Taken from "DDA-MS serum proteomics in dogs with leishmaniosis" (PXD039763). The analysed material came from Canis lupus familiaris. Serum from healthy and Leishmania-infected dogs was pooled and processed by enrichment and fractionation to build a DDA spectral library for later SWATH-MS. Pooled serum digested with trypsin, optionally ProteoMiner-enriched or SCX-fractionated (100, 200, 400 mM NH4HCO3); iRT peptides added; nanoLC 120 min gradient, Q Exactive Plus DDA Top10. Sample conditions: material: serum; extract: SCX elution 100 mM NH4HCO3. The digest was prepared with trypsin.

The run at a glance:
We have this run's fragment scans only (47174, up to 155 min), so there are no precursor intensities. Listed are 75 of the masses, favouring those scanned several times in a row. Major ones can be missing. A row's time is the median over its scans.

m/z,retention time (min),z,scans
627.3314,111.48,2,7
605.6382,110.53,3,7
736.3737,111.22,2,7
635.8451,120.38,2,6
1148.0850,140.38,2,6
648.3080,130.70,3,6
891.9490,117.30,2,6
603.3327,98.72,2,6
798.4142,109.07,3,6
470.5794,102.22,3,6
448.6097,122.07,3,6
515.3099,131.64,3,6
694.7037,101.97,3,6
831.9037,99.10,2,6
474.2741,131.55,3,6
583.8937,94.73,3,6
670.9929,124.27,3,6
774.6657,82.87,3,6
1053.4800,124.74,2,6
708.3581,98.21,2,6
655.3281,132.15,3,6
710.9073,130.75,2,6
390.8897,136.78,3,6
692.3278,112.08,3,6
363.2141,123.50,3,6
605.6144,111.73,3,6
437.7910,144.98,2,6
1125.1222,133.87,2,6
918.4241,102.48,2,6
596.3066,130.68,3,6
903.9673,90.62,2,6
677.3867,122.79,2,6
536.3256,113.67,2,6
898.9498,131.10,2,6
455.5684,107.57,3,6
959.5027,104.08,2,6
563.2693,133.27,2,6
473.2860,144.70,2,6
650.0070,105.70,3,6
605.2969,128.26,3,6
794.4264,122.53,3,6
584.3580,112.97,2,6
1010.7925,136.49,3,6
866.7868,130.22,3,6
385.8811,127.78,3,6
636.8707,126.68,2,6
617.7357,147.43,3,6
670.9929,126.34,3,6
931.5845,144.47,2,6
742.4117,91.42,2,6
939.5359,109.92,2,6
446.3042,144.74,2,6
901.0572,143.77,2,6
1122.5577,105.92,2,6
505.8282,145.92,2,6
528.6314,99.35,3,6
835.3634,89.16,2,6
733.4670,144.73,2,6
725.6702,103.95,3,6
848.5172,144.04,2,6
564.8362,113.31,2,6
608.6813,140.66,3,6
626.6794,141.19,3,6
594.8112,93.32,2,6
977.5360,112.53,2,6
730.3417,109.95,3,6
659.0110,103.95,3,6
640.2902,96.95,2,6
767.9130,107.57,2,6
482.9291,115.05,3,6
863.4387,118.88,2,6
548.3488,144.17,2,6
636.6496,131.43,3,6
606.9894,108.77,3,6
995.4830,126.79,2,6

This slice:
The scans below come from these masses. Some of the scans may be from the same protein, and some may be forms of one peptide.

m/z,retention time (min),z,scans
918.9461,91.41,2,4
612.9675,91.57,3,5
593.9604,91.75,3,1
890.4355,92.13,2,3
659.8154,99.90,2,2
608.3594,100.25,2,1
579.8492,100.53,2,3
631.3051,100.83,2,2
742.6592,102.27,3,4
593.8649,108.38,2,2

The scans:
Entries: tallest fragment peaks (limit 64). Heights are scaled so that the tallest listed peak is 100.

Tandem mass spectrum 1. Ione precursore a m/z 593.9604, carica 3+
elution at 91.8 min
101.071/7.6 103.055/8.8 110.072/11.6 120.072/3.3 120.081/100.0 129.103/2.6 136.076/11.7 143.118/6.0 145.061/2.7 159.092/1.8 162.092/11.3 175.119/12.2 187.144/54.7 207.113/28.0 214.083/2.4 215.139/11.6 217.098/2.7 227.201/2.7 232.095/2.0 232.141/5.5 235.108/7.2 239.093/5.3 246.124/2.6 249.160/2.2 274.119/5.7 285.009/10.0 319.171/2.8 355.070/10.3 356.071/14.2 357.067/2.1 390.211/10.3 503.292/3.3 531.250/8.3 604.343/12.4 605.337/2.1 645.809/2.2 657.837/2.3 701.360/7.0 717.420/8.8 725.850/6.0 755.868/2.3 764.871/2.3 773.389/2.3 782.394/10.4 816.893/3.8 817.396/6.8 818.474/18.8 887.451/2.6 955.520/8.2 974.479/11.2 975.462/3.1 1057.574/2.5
Assignment: FSGSSSGNTHTLTISGAR
Confidence: 99%
Source protein: Ig-like domain-containing protein (A0A8P0TMN6)
Identified fragments:
y_1 175.119
y_4 390.211
y_5 503.292
y_6 604.343
y_7 717.420
y_8 818.474
y_9 955.520
y_13++ 657.837
y_14++ 701.360
y_16++ 773.389
y_17++ 816.893
b_2 235.108
y_16-NH3++ 764.871
b_2-H2O 217.098
b_3-H2O 274.119
a_2 207.113
internal SG 145.061
internal TL-CO 187.144
internal SGS-H2O 214.083
internal TL 215.139
internal SGS 232.095
H immonium 110.072
F immonium 120.081
y_17++ M+1 817.396

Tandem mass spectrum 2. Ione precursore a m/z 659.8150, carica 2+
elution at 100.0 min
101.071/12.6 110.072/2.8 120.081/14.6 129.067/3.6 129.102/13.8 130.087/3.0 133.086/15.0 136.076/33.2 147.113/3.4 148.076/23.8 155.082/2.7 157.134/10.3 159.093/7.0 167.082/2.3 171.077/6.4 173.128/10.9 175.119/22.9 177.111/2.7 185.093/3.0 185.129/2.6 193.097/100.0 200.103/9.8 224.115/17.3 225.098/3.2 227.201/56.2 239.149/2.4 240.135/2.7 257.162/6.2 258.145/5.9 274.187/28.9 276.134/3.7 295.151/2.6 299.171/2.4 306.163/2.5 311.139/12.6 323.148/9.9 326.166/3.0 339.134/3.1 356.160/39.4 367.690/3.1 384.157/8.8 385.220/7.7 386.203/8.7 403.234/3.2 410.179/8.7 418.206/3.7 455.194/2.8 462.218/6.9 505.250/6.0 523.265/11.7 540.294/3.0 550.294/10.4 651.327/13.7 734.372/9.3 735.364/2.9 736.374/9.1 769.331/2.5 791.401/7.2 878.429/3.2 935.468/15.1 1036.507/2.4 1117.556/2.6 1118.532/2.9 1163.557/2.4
Assignment: [Carbamidomethyl]-YYAQWFQQK
Confidence: 75%
Source protein: Ig-like domain-containing protein (A0A8P0TMN6), if the peptide is right
Identified fragments:
y_1 147.113
y_3 403.234
y_4 550.294
y_5 736.374
y_7 935.468
b_2 384.157
b_3 455.194
b_5 769.331
y_1-H2O 129.102
y_1-NH3 130.087
y_2-H2O 257.162
y_2-NH3 258.145
y_3-H2O 385.220
y_3-NH3 386.203
a_1 193.097
a_2 356.160
internal AQ 200.103
internal FQ 276.134
Q immonium 101.071
F immonium 120.081
Y immonium 136.076
W immonium 159.093

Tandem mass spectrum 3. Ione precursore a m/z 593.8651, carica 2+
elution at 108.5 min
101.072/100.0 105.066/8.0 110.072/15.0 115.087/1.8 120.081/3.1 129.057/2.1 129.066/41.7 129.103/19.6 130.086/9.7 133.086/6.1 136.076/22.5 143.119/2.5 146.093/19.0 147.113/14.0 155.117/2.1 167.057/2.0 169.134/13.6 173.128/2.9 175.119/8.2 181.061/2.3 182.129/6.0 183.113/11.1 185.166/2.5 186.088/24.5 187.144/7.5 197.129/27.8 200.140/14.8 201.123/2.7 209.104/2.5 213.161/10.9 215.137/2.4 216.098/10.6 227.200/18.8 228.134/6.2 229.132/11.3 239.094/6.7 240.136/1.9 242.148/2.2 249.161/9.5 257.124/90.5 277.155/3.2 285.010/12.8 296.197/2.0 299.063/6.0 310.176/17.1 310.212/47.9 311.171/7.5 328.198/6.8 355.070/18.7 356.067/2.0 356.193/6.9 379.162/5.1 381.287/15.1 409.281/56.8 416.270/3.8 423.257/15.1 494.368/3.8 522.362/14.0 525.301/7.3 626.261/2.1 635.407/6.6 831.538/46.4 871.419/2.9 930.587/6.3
Assignment: AGQVPVLVIYK
Confidence: 99%
Source protein: Ig-like domain-containing protein (A0A8P0TMN6)
Identified fragments:
y_1 147.113
y_2 310.176
y_3 423.257
y_5 635.407
y_7 831.538
y_7++ 416.270
y_8 930.587
b_2 129.066
b_3 257.124
b_4 356.193
y_1-H2O 129.103
y_1-NH3 130.086
a_2 101.072
a_3 229.132
a_4 328.198
internal VP-CO 169.134
internal VL-CO 185.166
internal GQ 186.088
internal VP 197.129
internal QV-CO 200.140
internal VL 213.161
internal QV 228.134
internal IY-CO 249.161
internal IY 277.155
internal VPV 296.197
internal PVL 310.212
internal VPVL 409.281
internal PVLVI 522.362
Y immonium 136.076

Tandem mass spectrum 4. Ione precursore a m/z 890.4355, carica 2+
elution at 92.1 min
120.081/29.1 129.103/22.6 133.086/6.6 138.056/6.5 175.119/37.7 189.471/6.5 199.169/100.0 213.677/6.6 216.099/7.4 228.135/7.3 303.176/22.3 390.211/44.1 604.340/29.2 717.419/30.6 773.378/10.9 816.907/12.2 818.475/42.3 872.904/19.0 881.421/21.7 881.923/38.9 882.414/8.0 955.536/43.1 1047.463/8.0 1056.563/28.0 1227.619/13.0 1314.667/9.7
Same neutral mass as scan 1, in a different charge state and at about the same time. The peaks in common include scan 1's y_1, y_4, y_6, y_7, y_8, y_9, y_16++ and y_17++.
Assignment: FSGSSSGNTHTLTISGAR
Confidence: 99%
Source protein: Ig-like domain-containing protein (A0A8P0TMN6)
Identified fragments:
y_1 175.119
y_3 303.176
y_4 390.211
y_6 604.340
y_7 717.419
y_8 818.475
y_9 955.536
y_10 1056.563
y_13 1314.667
y_16++ 773.378
y_17++ 816.907
p-H2O++ 881.421
p-NH3++ 881.923
internal NT 216.099
F immonium 120.081

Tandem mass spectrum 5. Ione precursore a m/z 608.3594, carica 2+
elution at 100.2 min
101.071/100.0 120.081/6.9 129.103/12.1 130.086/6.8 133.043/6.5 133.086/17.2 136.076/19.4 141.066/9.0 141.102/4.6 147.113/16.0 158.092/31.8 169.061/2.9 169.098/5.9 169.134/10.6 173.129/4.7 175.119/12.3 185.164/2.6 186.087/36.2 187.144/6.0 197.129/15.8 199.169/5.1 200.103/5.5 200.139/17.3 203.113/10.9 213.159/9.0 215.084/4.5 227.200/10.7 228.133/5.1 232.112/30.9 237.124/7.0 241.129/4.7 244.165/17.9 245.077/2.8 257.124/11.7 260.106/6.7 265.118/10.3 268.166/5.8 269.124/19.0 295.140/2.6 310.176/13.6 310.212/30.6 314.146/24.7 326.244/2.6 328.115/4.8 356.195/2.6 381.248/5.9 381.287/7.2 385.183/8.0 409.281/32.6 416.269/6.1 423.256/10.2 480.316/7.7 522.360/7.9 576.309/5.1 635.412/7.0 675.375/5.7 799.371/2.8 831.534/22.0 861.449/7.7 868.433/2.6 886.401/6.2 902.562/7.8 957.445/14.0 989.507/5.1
Assignment: [Carbamidomethyl]-AGQAPVLVIYK
Confidence: 70%
Source protein: a variant or close relative of Ig-like domain-containing protein (A0A8P0TMN6), if the peptide is right
Identified fragments:
y_1 147.113
y_2 310.176
y_3 423.256
y_5 635.412
y_7 831.534
y_7++ 416.269
y_8 902.562
b_2 186.087
b_3 314.146
b_4 385.183
y_1-H2O 129.103
y_1-NH3 130.086
a_1 101.071
a_2 158.092
internal AP-CO 141.102
internal AP 169.098
internal PV-CO 169.134
internal VL-CO 185.164
internal PV 197.129
internal QA 200.103
internal VL 213.159
internal GQA 257.124
internal APV 268.166
internal PVL 310.212
internal LVI 326.244
internal APVL 381.248
internal PVLV 409.281
Y immonium 136.076

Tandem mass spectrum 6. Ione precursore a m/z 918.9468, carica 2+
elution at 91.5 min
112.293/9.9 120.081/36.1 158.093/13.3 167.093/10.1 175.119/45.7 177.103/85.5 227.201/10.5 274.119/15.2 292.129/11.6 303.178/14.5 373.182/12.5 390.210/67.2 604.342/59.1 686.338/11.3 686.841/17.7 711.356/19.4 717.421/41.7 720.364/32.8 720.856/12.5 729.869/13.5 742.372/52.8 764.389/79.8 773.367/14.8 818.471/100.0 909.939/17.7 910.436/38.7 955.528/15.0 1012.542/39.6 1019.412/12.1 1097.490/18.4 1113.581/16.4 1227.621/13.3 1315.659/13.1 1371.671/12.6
Relative to scan 1, this peptide measures about 57.02 Da heavier. Shared peaks include that scan's y_1, y_4, y_6, y_7 and y_8. Shifted by that mass, divided by the ion's charge: that scan's b_2 to 292.129 (b_3 here), y_9 to 1012.542, y_14++ to 729.869.
Assignment: FSGSSSGNTH[Carbamidomethyl]TLTISGAR
Confidence: 70%
Source protein: Ig-like domain-containing protein (A0A8P0TMN6), if the peptide is right
Identified fragments:
y_1 175.119
y_3 303.178
y_4 390.210
y_6 604.342
y_7 717.421
y_8 818.471
y_9 1012.542
y_10 1113.581
y_11 1227.621
y_13 1371.671
y_14++ 729.869
b_3 292.129
b_10 1019.412
y_1-NH3 158.093
y_4-NH3 373.182
y_14-H2O++ 720.856
y_15-H2O++ 764.389
b_3-H2O 274.119
p-H2O++ 909.939
p-NH3++ 910.436
F immonium 120.081

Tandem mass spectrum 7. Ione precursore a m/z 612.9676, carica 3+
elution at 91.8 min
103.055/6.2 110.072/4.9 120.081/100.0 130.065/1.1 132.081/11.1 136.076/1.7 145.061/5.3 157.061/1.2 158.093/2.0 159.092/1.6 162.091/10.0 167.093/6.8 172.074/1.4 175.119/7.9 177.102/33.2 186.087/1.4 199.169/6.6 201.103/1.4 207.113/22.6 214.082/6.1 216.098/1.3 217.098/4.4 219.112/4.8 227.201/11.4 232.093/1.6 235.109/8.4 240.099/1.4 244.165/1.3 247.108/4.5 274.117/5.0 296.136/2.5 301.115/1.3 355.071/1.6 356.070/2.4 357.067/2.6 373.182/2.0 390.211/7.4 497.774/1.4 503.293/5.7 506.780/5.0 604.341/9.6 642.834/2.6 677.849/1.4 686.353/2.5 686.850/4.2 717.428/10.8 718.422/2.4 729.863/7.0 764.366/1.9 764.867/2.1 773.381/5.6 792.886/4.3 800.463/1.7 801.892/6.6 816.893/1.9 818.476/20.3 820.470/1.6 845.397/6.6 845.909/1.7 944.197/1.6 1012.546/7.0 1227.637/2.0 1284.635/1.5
Assignment: no peptide assigned

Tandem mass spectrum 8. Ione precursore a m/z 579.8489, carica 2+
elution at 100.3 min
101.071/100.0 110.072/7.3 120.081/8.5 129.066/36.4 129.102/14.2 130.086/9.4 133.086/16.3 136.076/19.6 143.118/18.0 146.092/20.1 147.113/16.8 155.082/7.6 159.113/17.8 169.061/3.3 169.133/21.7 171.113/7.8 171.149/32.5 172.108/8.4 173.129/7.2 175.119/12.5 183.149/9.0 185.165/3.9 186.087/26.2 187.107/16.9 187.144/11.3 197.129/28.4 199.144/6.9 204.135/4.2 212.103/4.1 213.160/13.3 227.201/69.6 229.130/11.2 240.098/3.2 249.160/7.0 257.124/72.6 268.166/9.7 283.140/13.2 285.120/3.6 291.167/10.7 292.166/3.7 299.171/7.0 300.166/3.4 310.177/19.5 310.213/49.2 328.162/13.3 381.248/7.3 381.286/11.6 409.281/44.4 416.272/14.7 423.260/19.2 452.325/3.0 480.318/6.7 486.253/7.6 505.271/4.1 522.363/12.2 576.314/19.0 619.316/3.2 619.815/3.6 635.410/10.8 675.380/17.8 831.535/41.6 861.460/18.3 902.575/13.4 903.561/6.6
Assignment: AGQAPVLVIYK
Confidence: 99%
Source protein: a variant or close relative of Ig-like domain-containing protein (A0A8P0TMN6)
Identified fragments:
y_1 147.113
y_2 310.177
y_3 423.260
y_5 635.410
y_7 831.535
y_7++ 416.272
y_8 902.575
b_2 129.066
b_3 257.124
b_4 328.162
y_1-H2O 129.102
y_1-NH3 130.086
y_2-H2O 292.166
b_3-NH3 240.098
a_2 101.071
a_3 229.130
a_4 300.166
internal APV 268.166
internal PVL 310.213
internal APVL 381.248
internal PVLV 409.281
internal PVLVI 522.363
Y immonium 136.076

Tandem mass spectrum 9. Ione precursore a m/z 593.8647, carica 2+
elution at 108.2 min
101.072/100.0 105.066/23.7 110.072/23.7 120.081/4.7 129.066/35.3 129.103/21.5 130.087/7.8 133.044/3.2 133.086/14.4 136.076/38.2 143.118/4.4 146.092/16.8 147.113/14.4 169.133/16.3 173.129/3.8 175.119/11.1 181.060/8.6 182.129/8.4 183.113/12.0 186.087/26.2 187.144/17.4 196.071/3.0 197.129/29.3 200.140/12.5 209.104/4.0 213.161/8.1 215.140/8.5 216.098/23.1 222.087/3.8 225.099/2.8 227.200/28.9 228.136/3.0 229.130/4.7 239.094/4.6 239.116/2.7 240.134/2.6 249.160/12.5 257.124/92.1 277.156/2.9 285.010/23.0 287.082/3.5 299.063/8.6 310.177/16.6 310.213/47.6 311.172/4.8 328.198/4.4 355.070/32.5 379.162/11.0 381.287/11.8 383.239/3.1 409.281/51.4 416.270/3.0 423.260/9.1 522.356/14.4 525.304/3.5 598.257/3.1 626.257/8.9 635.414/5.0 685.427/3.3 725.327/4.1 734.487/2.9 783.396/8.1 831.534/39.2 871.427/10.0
The same precursor as scan 3 and at about the same time. Recurring here: scan 3's b_2, b_3, y_1, y_2, y_3, y_5, y_7 and y_7++.
Assignment: AGQVPVLVIYK
Confidence: 99%
Source protein: Ig-like domain-containing protein (A0A8P0TMN6)
Identified fragments:
y_1 147.113
y_2 310.177
y_3 423.260
y_5 635.414
y_6 734.487
y_7 831.534
y_7++ 416.270
b_2 129.066
b_3 257.124
y_1-H2O 129.103
y_1-NH3 130.087
b_3-H2O 239.116
a_2 101.072
a_3 229.130
internal PVL 310.213
internal VPVL 409.281
internal PVLVIY 685.427
Y immonium 136.076

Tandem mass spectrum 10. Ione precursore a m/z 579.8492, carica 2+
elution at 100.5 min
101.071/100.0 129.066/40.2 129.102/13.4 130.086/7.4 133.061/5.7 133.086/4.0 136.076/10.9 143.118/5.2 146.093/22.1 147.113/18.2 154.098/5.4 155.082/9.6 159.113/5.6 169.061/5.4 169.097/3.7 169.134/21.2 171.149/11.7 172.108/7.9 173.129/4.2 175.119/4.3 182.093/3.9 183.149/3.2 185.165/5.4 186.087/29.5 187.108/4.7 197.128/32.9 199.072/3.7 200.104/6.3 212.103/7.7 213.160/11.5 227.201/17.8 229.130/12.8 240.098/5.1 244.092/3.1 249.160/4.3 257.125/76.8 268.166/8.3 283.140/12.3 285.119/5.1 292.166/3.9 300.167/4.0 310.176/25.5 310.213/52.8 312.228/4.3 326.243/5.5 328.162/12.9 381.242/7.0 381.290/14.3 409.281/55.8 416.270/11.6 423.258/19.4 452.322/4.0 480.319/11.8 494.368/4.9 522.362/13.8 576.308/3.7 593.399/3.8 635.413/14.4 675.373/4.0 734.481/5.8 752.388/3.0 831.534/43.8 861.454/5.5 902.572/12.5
Same precursor as scan 8 and at about the same time. The peaks in common include scan 8's b_4, y_1, y_2, y_3, y_5, y_7, y_7++ and y_8.
Assignment: AGQAPVLVIYK
Confidence: 99%
Source protein: a variant or close relative of Ig-like domain-containing protein (A0A8P0TMN6)
Identified fragments:
y_1 147.113
y_2 310.176
y_3 423.258
y_5 635.413
y_6 734.481
y_7 831.534
y_7++ 416.270
y_8 902.572
b_2 129.066
b_3 257.125
b_4 328.162
y_1-H2O 129.102
y_1-NH3 130.086
y_2-H2O 292.166
b_3-NH3 240.098
a_2 101.071
a_3 229.130
a_4 300.167
internal AP 169.097
internal PV-CO 169.134
internal QA-CO 172.108
internal VL-CO 185.165
internal GQ 186.087
internal PV 197.128
internal QA 200.104
internal VL 213.160
internal APV 268.166
internal PVL 310.213
internal VLV 312.228
internal LVI 326.243
internal PVLV 409.281
internal PVLVI 522.362
Y immonium 136.076

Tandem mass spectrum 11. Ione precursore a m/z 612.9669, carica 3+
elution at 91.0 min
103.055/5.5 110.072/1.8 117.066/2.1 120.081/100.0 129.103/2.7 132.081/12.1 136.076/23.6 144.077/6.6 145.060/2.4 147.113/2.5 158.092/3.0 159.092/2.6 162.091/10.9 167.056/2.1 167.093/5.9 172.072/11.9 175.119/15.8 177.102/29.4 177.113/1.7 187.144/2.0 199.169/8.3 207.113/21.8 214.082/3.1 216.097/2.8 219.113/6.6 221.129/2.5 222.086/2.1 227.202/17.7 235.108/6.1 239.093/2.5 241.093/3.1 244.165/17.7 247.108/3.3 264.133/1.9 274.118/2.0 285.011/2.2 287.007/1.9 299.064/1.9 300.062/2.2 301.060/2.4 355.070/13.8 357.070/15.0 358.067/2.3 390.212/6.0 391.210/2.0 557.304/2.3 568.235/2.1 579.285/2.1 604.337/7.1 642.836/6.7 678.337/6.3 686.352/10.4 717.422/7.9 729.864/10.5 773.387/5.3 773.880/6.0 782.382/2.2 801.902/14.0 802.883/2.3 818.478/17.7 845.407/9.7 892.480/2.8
Against scan 1, this peptide measures about 57.02 Da heavier. The peaks in common include scan 1's b_2, y_1, y_4, y_6, y_7 and y_8. Shifted by that mass, divided by the ion's charge: scan 1's y_13++ to 686.352, y_14++ to 729.864, y_16++ to 801.902, y_17++ to 845.407.
Assignment: FSGSSSGNTH[Carbamidomethyl]TLTISGAR
Confidence: 75%
Source protein: Ig-like domain-containing protein (A0A8P0TMN6), if the peptide is right
Identified fragments:
y_1 175.119
y_4 390.212
y_6 604.337
y_7 717.422
y_8 818.478
y_10++ 557.304
y_12++ 642.836
y_13++ 686.352
y_14++ 729.864
y_15++ 773.387
y_16++ 801.902
y_17++ 845.407
b_2 235.108
y_1-NH3 158.092
b_3-H2O 274.118
a_2 207.113
a_3 264.133
internal SG-CO 117.066
internal GN-CO 144.077
internal SG 145.060
internal GN 172.072
internal NT 216.097
H immonium 110.072
F immonium 120.081

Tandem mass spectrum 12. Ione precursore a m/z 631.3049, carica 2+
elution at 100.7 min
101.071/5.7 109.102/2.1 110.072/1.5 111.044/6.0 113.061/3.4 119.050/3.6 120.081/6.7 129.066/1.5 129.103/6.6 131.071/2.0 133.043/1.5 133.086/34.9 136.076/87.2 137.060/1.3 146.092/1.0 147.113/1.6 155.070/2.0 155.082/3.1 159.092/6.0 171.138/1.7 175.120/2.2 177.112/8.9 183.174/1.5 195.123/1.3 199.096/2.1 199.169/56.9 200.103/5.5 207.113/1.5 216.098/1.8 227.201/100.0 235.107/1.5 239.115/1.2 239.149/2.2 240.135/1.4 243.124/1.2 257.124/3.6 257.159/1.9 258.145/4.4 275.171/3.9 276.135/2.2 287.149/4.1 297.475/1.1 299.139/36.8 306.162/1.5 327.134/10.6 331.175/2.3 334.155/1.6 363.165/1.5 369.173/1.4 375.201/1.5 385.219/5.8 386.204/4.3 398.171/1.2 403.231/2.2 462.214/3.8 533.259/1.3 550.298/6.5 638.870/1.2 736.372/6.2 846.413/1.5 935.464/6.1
Assignment: YYAQWFQQK
Confidence: 99%
Source protein: Ig-like domain-containing protein (A0A8P0TMN6)
Identified fragments:
y_1 147.113
y_2 275.171
y_3 403.231
y_4 550.298
y_5 736.372
y_7 935.464
b_2 327.134
b_3 398.171
y_1-H2O 129.103
y_2-H2O 257.159
y_2-NH3 258.145
y_3-H2O 385.219
y_3-NH3 386.204
a_2 299.139
internal YAQ 363.165
internal QWF 462.214
Q immonium 101.071
F immonium 120.081
Y immonium 136.076
W immonium 159.092

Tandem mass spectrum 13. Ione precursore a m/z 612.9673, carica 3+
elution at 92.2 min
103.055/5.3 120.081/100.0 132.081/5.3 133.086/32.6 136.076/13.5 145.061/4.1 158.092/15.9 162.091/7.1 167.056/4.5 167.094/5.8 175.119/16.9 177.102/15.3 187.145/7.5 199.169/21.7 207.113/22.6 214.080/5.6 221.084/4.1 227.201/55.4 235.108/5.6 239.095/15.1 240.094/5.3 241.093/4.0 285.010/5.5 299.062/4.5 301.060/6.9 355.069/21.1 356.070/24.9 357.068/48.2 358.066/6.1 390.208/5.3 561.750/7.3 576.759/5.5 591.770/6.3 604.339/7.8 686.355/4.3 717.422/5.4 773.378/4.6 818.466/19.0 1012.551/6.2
Relative to scan 1, this peptide measures about 57.02 Da heavier. Recurring here: scan 1's b_2, y_1, y_4, y_6, y_7 and y_8. Moved by the same mass, divided by the ion's charge: that scan's y_9 to 1012.551, y_13++ to 686.355.
Assignment: FSGSSSGNTH[Carbamidomethyl]TLTISGAR
Confidence: 90%
Source protein: Ig-like domain-containing protein (A0A8P0TMN6)
Identified fragments:
y_1 175.119
y_4 390.208
y_6 604.339
y_7 717.422
y_8 818.466
y_9 1012.551
y_13++ 686.355
y_15++ 773.378
b_2 235.108
y_1-NH3 158.092
a_2 207.113
F immonium 120.081

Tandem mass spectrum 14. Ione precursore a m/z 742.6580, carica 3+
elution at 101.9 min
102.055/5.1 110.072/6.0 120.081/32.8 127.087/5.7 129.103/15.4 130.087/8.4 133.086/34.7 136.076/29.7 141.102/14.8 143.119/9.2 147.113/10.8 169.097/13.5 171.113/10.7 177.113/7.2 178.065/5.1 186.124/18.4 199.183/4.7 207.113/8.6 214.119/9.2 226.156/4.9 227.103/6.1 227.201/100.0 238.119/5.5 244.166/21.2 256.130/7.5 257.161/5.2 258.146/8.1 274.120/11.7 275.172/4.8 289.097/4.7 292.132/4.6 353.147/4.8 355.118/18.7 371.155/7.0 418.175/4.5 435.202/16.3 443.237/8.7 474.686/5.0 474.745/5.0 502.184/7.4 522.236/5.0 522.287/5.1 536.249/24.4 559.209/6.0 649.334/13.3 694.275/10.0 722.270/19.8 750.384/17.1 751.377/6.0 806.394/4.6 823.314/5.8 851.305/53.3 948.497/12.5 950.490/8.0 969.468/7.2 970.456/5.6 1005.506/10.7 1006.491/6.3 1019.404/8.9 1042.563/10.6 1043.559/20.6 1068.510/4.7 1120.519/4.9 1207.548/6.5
Assignment: unassigned

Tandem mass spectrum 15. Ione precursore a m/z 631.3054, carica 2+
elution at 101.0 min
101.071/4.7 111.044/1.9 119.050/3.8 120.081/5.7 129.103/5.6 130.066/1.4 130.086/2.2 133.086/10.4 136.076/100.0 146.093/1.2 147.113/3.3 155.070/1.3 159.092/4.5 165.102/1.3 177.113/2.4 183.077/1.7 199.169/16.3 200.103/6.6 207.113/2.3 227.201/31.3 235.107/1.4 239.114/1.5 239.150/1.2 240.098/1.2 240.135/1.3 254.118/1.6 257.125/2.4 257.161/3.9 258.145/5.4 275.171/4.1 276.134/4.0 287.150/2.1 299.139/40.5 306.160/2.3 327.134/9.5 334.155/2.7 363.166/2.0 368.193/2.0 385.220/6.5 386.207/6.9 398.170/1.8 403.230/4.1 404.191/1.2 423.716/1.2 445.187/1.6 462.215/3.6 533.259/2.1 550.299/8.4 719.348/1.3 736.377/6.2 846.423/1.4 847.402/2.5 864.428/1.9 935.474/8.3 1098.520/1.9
Same precursor as scan 12 and at about the same time. Recurring here: scan 12's b_2, b_3, y_1, y_2, y_3, y_4, y_5 and y_7.
Assignment: YYAQWFQQK
Confidence: 99%
Source protein: Ig-like domain-containing protein (A0A8P0TMN6)
Identified fragments:
y_1 147.113
y_2 275.171
y_3 403.230
y_4 550.299
y_5 736.377
y_6 864.428
y_7 935.474
b_2 327.134
b_3 398.170
y_1-H2O 129.103
y_1-NH3 130.086
y_2-H2O 257.161
y_2-NH3 258.145
y_3-H2O 385.220
y_3-NH3 386.207
y_5-NH3 719.348
y_6-NH3 847.402
a_2 299.139
internal AQ 200.103
internal YA-CO 207.113
internal YA 235.107
internal QQ 257.125
internal FQ 276.134
internal WF-CO 306.160
internal WF 334.155
internal YAQ 363.166
internal FQQ 404.191
internal QWF 462.215
Q immonium 101.071
F immonium 120.081
Y immonium 136.076
W immonium 159.092

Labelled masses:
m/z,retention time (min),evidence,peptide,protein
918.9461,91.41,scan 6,FSGSSSGNTH[Carbamidomethyl]TLTISGAR (uncertain),"Ig-like domain-containing protein (A0A8P0TMN6), if the peptide is right"
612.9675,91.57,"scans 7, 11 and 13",FSGSSSGNTH[Carbamidomethyl]TLTISGAR,Ig-like domain-containing protein (A0A8P0TMN6)
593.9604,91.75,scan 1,FSGSSSGNTHTLTISGAR,Ig-like domain-containing protein (A0A8P0TMN6)
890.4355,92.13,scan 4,FSGSSSGNTHTLTISGAR,Ig-like domain-containing protein (A0A8P0TMN6)
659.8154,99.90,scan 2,[Carbamidomethyl]-YYAQWFQQK (uncertain),"Ig-like domain-containing protein (A0A8P0TMN6), if the peptide is right"
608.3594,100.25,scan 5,[Carbamidomethyl]-AGQAPVLVIYK (uncertain),"a variant or close relative of Ig-like domain-containing protein (A0A8P0TMN6), if the peptide is right"
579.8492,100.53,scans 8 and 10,AGQAPVLVIYK,a variant or close relative of Ig-like domain-containing protein (A0A8P0TMN6)
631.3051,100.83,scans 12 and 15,YYAQWFQQK,Ig-like domain-containing protein (A0A8P0TMN6)
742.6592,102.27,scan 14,unassigned,-
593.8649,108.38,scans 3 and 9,AGQVPVLVIYK,Ig-like domain-containing protein (A0A8P0TMN6)

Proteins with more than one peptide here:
- Scans 1, 3, 4, 8, 9, 10, 12, 13 and 15: 4 peptides of Ig-like domain-containing protein (A0A8P0TMN6) or of its close relatives. Scans 2, 5, 6 and 11 may belong here too.